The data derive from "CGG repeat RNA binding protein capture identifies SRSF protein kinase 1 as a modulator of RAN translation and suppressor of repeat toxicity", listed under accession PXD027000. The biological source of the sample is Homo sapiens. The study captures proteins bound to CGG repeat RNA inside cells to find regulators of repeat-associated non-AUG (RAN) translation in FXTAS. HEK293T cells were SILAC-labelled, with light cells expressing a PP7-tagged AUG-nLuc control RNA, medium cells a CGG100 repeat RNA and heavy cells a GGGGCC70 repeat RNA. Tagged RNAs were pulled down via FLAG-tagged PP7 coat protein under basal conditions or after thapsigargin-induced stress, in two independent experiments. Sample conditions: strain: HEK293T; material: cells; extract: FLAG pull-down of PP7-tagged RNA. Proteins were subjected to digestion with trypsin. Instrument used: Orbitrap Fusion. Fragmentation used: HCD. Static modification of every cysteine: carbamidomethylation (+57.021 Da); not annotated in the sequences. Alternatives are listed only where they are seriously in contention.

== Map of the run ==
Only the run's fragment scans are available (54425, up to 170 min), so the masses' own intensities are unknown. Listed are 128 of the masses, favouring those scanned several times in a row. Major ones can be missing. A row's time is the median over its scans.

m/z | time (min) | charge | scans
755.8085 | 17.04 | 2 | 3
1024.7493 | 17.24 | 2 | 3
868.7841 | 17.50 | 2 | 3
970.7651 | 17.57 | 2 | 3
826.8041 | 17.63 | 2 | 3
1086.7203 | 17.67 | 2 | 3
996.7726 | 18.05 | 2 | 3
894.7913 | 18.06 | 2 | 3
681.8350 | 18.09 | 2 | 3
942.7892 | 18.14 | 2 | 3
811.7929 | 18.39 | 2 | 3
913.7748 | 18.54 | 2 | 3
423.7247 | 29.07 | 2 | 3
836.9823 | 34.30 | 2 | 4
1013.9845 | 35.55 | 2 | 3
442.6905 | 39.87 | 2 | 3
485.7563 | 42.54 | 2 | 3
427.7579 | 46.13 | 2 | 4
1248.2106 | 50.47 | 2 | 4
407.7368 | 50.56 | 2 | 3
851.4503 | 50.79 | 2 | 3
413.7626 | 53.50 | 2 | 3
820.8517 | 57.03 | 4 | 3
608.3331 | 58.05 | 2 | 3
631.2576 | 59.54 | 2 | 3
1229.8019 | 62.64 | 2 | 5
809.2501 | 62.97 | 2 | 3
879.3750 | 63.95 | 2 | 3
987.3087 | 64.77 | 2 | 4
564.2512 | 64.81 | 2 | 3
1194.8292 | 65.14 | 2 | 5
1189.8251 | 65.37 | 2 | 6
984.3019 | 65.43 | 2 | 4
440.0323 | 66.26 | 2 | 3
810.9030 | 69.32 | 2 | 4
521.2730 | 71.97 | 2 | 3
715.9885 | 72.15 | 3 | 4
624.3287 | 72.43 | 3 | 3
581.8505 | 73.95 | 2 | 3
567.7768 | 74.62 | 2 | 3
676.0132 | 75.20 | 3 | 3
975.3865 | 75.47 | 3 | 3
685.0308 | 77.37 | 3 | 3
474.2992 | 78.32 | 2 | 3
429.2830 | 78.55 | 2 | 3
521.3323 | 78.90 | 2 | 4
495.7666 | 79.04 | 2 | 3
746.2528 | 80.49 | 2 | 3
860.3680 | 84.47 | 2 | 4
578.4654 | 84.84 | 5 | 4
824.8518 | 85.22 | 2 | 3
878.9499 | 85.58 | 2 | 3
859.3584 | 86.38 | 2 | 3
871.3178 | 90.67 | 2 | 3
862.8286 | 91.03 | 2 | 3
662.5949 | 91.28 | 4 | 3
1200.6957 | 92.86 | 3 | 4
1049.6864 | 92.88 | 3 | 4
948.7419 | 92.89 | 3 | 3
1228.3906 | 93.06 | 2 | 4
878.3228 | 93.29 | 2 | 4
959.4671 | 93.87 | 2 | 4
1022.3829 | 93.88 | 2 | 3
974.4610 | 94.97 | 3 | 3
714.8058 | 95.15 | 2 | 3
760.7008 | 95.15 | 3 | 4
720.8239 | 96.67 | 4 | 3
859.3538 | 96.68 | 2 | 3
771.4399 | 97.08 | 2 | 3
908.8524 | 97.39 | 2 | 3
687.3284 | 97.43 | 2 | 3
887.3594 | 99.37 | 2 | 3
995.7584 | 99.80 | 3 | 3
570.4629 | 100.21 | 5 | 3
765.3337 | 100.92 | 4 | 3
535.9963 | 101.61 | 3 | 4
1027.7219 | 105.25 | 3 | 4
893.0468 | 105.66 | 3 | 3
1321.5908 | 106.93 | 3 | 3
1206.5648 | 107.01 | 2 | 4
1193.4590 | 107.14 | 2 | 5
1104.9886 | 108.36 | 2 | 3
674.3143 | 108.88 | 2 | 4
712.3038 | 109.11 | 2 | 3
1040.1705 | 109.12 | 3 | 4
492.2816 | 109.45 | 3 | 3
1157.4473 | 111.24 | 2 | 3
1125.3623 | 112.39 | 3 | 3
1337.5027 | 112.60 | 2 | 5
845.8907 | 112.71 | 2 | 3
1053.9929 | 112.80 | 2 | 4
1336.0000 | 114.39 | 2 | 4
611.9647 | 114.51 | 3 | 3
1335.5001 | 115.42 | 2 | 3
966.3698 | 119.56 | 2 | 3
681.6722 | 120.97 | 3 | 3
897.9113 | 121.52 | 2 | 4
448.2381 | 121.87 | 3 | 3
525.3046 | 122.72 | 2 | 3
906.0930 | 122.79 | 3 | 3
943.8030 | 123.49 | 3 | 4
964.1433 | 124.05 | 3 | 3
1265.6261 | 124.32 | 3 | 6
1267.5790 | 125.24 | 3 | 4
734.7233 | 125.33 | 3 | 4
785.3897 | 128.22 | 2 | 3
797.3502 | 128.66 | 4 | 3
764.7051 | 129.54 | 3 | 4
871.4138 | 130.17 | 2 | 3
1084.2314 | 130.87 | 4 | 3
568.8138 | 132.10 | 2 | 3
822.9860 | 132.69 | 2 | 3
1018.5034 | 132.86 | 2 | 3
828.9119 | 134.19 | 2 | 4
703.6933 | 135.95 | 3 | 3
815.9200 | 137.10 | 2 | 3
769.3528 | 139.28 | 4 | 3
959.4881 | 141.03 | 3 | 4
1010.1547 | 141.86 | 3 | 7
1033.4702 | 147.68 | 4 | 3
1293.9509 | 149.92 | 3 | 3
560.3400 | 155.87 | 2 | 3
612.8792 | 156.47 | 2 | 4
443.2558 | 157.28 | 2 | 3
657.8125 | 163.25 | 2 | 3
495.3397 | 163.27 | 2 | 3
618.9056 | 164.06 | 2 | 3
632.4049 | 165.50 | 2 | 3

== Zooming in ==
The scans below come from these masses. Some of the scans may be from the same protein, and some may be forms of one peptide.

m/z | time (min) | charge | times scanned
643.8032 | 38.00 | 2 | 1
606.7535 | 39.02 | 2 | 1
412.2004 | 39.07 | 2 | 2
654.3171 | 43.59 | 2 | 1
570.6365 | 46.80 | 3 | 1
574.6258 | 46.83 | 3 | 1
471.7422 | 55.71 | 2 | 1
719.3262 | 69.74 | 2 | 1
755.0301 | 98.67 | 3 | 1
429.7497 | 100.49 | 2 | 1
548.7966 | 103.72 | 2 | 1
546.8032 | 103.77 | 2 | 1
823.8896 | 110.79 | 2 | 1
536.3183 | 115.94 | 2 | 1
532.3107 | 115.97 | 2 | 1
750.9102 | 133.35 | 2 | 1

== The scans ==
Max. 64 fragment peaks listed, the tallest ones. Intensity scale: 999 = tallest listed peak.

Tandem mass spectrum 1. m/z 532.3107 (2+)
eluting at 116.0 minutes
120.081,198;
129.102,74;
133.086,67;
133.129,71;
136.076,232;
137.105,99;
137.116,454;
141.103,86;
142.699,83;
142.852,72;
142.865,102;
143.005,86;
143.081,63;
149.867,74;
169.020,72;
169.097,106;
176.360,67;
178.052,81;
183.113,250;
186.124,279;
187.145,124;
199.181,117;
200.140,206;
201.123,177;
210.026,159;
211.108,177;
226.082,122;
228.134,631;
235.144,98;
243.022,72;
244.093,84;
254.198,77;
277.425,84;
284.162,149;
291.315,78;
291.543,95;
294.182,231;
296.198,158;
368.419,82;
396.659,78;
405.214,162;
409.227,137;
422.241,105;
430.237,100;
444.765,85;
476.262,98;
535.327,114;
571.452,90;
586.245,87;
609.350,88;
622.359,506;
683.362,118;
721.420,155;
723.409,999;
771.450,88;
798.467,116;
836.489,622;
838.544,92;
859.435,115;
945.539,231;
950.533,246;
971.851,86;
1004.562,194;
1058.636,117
Sequence: LNITSLQFK, 99%
From: DNA-directed RNA polymerase I subunit RPA43 (POLR1F, Q3B726)
Annotated peaks: 294.18 (y2) | 422.24 (y3) | 535.33 (y4) | 622.36 (y5) | 723.41 (y6) | 836.49 (y7) | 950.53 (y8) | 228.13 (b2) | 129.10 (y1-H2O) | 405.21 (y3-NH3) | 211.11 (b2-NH3) | 200.14 (a2) | 183.11 (int(SL-H2O)) | 201.12 (int(SL)) | 120.08 (immonium F)

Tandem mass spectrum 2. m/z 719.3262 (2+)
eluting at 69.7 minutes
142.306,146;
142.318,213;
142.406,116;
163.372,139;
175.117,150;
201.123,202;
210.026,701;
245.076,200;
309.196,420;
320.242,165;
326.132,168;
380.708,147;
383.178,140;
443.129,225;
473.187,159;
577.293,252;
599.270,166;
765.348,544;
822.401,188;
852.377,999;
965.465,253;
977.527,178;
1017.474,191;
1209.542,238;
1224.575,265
Sequence: EVDEISPEDDQR[+6.0201], 90%
From: RNA-binding protein 15 (RBM15, Q96T37)
Annotated peaks: 309.20 (y2) | 765.35 (y6) | 383.18 (y6++) | 852.38 (y7) | 965.47 (y8) | 1209.54 (y10) | 473.19 (b4) | 326.13 (b3-H2O) | 201.12 (a2) | 245.08 (int(DE))

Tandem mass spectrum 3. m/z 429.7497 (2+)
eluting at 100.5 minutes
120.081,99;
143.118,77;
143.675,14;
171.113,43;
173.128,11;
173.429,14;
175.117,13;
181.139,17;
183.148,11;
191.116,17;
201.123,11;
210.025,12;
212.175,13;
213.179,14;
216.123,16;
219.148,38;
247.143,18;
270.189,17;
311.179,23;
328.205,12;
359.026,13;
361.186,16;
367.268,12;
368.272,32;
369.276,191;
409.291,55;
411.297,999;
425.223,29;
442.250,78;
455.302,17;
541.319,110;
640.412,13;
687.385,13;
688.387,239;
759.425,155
Sequence: VAFVNFR[+6.0201], 99%
From: RNA-binding protein 15 (RBM15, Q96T37)
Annotated peaks: 181.14 (y1) | 328.21 (y2) | 442.25 (y3) | 541.32 (y4) | 688.39 (y5) | 759.43 (y6) | 171.11 (b2) | 311.18 (y2-NH3) | 425.22 (y3-NH3) | 143.12 (a2) | 361.19 (int(FVN)) | 120.08 (immonium F)

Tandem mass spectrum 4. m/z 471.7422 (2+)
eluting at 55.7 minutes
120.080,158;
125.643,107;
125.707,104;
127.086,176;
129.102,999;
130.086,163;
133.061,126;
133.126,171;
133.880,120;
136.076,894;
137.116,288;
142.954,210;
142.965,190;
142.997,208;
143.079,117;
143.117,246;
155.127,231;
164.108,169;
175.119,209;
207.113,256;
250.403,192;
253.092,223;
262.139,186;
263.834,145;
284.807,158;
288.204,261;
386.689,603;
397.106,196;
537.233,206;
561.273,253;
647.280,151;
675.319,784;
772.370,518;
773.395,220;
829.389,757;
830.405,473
Sequence: LGPNDQYK[+8.0142], 99%
From: Cytochrome c oxidase subunit NDUFA4 (NDUFA4, O00483)
Annotated peaks: 155.13 (y1) | 561.27 (y4) | 675.32 (y5) | 772.37 (y6) | 386.69 (y6++) | 829.39 (y7) | 137.12 (y1-H2O) | 143.12 (a2) | 136.08 (immonium Y)

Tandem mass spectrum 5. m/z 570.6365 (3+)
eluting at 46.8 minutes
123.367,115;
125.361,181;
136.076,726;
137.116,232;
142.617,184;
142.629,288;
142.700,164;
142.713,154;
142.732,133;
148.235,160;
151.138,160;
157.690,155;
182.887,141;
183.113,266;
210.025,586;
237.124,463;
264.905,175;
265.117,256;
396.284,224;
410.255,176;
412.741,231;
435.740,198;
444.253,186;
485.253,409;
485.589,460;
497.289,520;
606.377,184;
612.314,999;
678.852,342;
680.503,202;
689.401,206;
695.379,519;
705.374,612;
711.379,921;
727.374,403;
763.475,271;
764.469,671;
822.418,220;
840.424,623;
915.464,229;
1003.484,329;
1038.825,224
Sequence: K[+4.0251]K[+4.0251]DPETYEVDSGTTK[+4.0251], 99%
From: DNA-directed RNA polymerase I subunit RPA43 (POLR1F, Q3B726)
Annotated peaks: 151.14 (y1) | 410.26 (y4) | 497.29 (y5) | 612.31 (y6) | 711.38 (y7) | 840.42 (y8) | 1003.48 (y9) | 606.38 (b5) | 435.74 (b7++) | 822.42 (y8-H2O) | 689.40 (b6-H2O) | 136.08 (immonium Y)

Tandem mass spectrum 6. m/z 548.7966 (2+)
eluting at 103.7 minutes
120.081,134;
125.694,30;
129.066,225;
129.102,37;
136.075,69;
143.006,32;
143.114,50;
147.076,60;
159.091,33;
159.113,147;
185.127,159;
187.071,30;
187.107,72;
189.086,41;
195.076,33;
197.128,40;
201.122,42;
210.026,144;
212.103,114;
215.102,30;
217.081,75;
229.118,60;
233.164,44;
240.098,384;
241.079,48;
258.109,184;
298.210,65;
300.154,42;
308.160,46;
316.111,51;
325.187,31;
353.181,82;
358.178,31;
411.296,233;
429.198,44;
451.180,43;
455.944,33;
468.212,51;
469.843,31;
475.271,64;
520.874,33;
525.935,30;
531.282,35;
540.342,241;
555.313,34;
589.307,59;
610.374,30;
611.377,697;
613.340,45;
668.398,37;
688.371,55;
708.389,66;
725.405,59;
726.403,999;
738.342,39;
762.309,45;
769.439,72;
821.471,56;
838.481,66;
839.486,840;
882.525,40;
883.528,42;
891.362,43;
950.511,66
Sequence: EQLDAELLR[+10.0083], 99%
From: DNA-directed RNA polymerase I subunit RPA43 (POLR1F, Q3B726)
Annotated peaks: 185.13 (y1) | 298.21 (y2) | 411.30 (y3) | 540.34 (y4) | 611.38 (y5) | 726.40 (y6) | 839.49 (y7) | 258.11 (b2) | 708.39 (y6-H2O) | 821.47 (y7-H2O) | 950.51 (y8-NH3) | 475.27 (y8-H2O++) | 240.10 (b2-H2O) | 241.08 (b2-NH3) | 353.18 (b3-H2O) | 468.21 (b4-H2O) | 187.07 (int(DA)) | 201.12 (int(LD-CO)) | 229.12 (int(LD)) | 300.15 (int(LDA)) | 429.20 (int(LDAE))

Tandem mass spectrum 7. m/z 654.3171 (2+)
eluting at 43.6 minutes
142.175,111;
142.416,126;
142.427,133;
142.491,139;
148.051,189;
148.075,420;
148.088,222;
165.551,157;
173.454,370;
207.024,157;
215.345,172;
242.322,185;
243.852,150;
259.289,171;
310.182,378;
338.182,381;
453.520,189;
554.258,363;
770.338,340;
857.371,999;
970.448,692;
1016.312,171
Sequence: ISHLSGSGSGDER[+6.0201], 90%
From: RNA-binding protein 15 (RBM15, Q96T37)
Annotated peaks: 310.18 (y2) | 770.34 (y8) | 857.37 (y9) | 970.45 (y10) | 554.26 (y11++) | 338.18 (b3)

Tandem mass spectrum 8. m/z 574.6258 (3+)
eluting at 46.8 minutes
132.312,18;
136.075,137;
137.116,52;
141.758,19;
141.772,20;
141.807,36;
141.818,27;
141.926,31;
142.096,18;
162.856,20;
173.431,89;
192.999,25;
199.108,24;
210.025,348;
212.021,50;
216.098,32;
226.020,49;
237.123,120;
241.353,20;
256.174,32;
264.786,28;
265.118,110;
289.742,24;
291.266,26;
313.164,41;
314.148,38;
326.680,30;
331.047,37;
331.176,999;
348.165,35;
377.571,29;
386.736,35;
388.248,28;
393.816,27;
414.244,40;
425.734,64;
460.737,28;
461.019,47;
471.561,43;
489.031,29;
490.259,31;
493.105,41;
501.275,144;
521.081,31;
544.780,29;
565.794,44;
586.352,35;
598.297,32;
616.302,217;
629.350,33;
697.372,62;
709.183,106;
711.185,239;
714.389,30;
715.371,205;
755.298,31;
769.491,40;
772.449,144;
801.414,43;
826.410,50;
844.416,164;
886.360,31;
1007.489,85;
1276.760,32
Sequence: K[+8.0142]K[+8.0142]DPETYEVDSGTTK[+8.0142], 99%
From: DNA-directed RNA polymerase I subunit RPA43 (POLR1F, Q3B726)
Annotated peaks: 256.17 (y2) | 414.24 (y4) | 501.28 (y5) | 616.30 (y6) | 715.37 (y7) | 844.42 (y8) | 137.12 (b2++) | 388.25 (b3) | 1007.49 (b8) | 199.11 (y4-NH3++) | 598.30 (y6-H2O) | 826.41 (y8-H2O) | 697.37 (b6-H2O) | 544.78 (b9-H2O++) | 136.08 (immonium Y)

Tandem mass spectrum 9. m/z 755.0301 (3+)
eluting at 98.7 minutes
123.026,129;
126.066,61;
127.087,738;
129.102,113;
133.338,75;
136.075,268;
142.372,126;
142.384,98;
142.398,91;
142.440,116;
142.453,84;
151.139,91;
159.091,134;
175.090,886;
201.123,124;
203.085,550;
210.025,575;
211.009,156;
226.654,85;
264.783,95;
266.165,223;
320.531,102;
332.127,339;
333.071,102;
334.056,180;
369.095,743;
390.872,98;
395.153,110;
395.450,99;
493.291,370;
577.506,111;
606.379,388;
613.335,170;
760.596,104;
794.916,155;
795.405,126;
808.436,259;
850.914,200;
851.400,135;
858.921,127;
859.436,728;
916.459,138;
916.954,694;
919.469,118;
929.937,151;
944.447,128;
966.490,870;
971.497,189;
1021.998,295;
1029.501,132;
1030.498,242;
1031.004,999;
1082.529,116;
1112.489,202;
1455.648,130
Sequence: AMEVDER[+6.0201]PTEQYSDIGGLDK[+4.0251], 99%
From: 26S proteasome regulatory subunit 6A (PSMC3, P17980)
Annotated peaks: 151.14 (y1) | 266.17 (y2) | 493.29 (y5) | 606.38 (y6) | 808.44 (y8) | 971.50 (y9) | 794.92 (y14++) | 859.44 (y15++) | 916.95 (y16++) | 966.49 (y17++) | 1031.00 (y18++) | 203.09 (b2) | 332.13 (b3) | 1455.65 (b12) | 1082.53 (y10-NH3) | 850.91 (y15-NH3++) | 1022.00 (y18-H2O++) | 175.09 (a2) | 136.08 (immonium Y)

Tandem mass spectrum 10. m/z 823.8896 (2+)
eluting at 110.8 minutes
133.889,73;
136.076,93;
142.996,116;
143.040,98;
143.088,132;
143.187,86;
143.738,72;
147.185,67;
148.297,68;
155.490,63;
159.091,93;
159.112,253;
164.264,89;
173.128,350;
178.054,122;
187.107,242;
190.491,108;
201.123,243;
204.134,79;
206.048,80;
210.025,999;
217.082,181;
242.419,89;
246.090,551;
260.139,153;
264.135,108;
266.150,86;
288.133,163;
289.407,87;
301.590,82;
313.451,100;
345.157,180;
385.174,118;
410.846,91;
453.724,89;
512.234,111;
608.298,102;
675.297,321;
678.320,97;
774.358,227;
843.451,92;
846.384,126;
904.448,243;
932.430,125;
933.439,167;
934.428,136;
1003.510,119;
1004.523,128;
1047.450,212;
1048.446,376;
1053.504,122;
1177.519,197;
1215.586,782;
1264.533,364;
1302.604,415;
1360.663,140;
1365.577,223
Sequence: MNVSPDVNYEELAR[+10.0083], 70% or other, 30%
From: 26S proteasome regulatory subunit 6A (PSMC3, P17980), if the peptide is right
Annotated peaks: 904.45 (y7) | 1003.51 (y8) | 1215.59 (y10) | 608.30 (y10++) | 1302.60 (y11) | 246.09 (b2) | 345.16 (b3) | 136.08 (immonium Y)

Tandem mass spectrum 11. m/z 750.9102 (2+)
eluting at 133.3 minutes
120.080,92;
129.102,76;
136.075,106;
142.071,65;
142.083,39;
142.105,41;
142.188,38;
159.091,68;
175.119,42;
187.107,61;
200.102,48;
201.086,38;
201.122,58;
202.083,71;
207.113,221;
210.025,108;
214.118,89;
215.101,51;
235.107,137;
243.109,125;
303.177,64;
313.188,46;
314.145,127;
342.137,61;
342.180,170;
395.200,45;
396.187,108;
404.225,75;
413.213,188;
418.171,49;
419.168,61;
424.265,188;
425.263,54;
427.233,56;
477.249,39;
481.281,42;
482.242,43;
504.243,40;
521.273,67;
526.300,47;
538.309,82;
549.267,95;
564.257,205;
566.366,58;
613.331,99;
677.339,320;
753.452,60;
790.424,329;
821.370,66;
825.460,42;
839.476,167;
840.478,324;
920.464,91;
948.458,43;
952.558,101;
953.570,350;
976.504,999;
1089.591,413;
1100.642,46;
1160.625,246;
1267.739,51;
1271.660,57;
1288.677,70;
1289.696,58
Sequence: SFSNIISTLNPTAK[+8.0142], 75% or other, 25%
From: Glutaminyl-peptide cyclotransferase (QPCT, Q16769), if the peptide is right
Annotated peaks: 424.27 (y4) | 538.31 (y5) | 839.48 (y8) | 952.56 (y9) | 235.11 (b2) | 549.27 (b5) | 418.17 (b4-H2O) | 207.11 (a2) | 521.27 (a5) | 120.08 (immonium F)

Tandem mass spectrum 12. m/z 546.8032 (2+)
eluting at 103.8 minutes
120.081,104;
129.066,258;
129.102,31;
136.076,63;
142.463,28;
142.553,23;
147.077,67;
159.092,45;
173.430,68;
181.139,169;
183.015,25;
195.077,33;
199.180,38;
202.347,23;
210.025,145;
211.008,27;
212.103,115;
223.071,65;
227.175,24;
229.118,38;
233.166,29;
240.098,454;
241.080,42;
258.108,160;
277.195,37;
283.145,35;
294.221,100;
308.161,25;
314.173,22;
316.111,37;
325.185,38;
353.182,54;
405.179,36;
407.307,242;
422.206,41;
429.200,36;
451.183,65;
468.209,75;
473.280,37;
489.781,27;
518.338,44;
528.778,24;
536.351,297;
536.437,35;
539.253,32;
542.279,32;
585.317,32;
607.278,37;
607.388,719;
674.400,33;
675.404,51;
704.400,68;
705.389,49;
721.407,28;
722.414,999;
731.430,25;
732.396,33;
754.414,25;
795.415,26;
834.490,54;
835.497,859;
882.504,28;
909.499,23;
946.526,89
Relative to scan 6, this peptide measures about 3.99 Da lighter. Recurring here: scan 6's b2. Shifted by that mass: scan 6's y1 to 181.14, y2 to 294.22, y3 to 407.31, y4 to 536.35, y5 to 607.39.
Sequence: EQLDAELLR[+6.0201], 99%
From: DNA-directed RNA polymerase I subunit RPA43 (POLR1F, Q3B726)
Annotated peaks: 181.14 (y1) | 294.22 (y2) | 407.31 (y3) | 536.35 (y4) | 607.39 (y5) | 722.41 (y6) | 835.50 (y7) | 258.11 (b2) | 277.20 (y2-NH3) | 518.34 (y4-H2O) | 704.40 (y6-H2O) | 705.39 (y6-NH3) | 946.53 (y8-NH3) | 473.28 (y8-H2O++) | 240.10 (b2-H2O) | 241.08 (b2-NH3) | 353.18 (b3-H2O) | 468.21 (b4-H2O) | 199.18 (int(LL-CO)) | 227.18 (int(LL)) | 229.12 (int(LD)) | 314.17 (int(AEL)) | 316.11 (int(DAE)) | 429.20 (int(LDAE))

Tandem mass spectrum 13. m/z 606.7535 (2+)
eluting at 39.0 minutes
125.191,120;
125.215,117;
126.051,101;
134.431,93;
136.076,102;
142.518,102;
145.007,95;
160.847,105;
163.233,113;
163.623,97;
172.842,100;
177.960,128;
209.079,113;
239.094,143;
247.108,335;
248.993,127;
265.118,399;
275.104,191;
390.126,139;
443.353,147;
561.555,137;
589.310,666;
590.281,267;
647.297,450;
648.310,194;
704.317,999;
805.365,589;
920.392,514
Sequence: EYDTGGGSSSSR[+10.0083], 90%
From: RNA-binding protein 15 (RBM15, Q96T37)
Annotated peaks: 590.28 (y6) | 647.30 (y7) | 704.32 (y8) | 805.37 (y9) | 920.39 (y10) | 275.10 (b2-H2O) | 390.13 (b3-H2O) | 265.12 (a2) | 136.08 (immonium Y)

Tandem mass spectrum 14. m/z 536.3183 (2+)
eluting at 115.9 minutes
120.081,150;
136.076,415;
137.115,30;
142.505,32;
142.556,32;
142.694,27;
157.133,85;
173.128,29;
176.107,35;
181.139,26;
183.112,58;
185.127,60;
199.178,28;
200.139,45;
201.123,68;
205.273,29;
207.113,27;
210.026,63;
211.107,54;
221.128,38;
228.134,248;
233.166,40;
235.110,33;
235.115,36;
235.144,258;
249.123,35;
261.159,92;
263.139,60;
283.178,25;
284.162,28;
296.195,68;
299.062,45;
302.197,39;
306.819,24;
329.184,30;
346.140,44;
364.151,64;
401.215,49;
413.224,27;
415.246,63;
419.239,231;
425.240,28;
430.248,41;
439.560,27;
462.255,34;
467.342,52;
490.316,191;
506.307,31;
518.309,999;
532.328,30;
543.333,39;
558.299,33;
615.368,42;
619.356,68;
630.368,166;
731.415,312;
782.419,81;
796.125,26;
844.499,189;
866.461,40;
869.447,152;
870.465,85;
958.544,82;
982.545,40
Relative to scan 1, the neutral mass is about 8.02 Da heavier. Recurring here: that scan's b2. Moved by the same mass: that scan's y2 to 302.20, y3 to 430.25, y4 to 543.33, y5 to 630.37, y6 to 731.42.
Sequence: LNITSLQFK[+8.0142], 99%
From: DNA-directed RNA polymerase I subunit RPA43 (POLR1F, Q3B726)
Annotated peaks: 302.20 (y2) | 430.25 (y3) | 543.33 (y4) | 630.37 (y5) | 731.42 (y6) | 844.50 (y7) | 958.54 (y8) | 228.13 (b2) | 137.12 (y1-H2O) | 413.22 (y3-NH3) | 211.11 (b2-NH3) | 425.24 (b4-NH3) | 200.14 (a2) | 329.18 (int(NIT)) | 120.08 (immonium F)

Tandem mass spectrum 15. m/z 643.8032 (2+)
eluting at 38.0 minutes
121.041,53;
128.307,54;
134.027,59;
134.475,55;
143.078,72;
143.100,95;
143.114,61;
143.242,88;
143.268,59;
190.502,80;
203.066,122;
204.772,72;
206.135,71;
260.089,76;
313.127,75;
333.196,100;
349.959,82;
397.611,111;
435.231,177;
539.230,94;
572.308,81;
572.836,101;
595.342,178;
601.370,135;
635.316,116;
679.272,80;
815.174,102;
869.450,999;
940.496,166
Sequence: SDGSAPSTSTASSK[+4.0251], 85% or other, 15%
From: RNA-binding protein 15 (RBM15, Q96T37)
Annotated peaks: 869.45 (y9) | 435.23 (y9++) | 940.50 (y10) | 203.07 (b2) | 260.09 (b3)

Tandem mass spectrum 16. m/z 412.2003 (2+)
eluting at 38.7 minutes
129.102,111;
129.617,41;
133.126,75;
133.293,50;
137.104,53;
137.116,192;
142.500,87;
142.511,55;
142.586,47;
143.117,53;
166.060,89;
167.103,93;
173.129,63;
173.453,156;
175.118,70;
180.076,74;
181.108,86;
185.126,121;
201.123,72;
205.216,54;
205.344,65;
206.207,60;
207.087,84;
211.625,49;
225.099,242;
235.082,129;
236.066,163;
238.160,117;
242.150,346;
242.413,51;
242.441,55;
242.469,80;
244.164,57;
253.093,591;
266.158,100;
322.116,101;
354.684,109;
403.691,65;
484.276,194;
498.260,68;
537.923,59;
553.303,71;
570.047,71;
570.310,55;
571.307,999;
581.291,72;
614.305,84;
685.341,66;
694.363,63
Sequence: DHSLEGR[+10.0083], 99%
From: Glutaminyl-peptide cyclotransferase (QPCT, Q16769)
Annotated peaks: 185.13 (y1) | 242.15 (y2) | 484.28 (y4) | 571.31 (y5) | 354.68 (y6++) | 253.09 (b2) | 553.30 (y5-H2O) | 235.08 (b2-H2O) | 322.12 (b3-H2O) | 225.10 (a2) | 403.69 (p-NH3++) | 173.13 (int(SL-CO)) | 201.12 (int(SL))

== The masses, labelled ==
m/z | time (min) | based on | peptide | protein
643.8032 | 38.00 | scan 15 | SDGSAPSTSTASSK[+4.0251] | RBM15
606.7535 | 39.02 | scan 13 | EYDTGGGSSSSR[+10.0083] | RBM15
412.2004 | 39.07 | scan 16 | DHSLEGR[+10.0083] | QPCT
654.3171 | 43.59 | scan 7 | ISHLSGSGSGDER[+6.0201] | RBM15
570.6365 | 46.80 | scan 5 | K[+4.0251]K[+4.0251]DPETYEVDSGTTK[+4.0251] | POLR1F
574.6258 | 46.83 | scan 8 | K[+8.0142]K[+8.0142]DPETYEVDSGTTK[+8.0142] | POLR1F
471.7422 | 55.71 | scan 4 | LGPNDQYK[+8.0142] | NDUFA4
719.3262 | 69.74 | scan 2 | EVDEISPEDDQR[+6.0201] | RBM15
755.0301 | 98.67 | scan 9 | AMEVDER[+6.0201]PTEQYSDIGGLDK[+4.0251] | PSMC3
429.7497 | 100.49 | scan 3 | VAFVNFR[+6.0201] | RBM15
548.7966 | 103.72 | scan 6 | EQLDAELLR[+10.0083] | POLR1F
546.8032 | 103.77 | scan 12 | EQLDAELLR[+6.0201] | POLR1F
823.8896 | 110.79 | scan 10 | MNVSPDVNYEELAR[+10.0083] (uncertain) | PSMC3, if the peptide is right
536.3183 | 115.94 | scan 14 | LNITSLQFK[+8.0142] | POLR1F
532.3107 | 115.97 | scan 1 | LNITSLQFK | POLR1F
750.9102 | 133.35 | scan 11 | SFSNIISTLNPTAK[+8.0142] (uncertain) | QPCT, if the peptide is right

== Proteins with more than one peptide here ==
- Scans 1, 5, 6, 8, 12 and 14: 3 peptides of DNA-directed RNA polymerase I subunit RPA43 (POLR1F, Q3B726). These scans cover residues 73-81, 198-206 and 232-246 of its 338 residues.
- Scans 2, 3, 7, 13 and 15: 5 peptides of RNA-binding protein 15 (RBM15, Q96T37). These scans cover residues 111-122, 204-223, 360-371 and 749-762 of its 977 residues.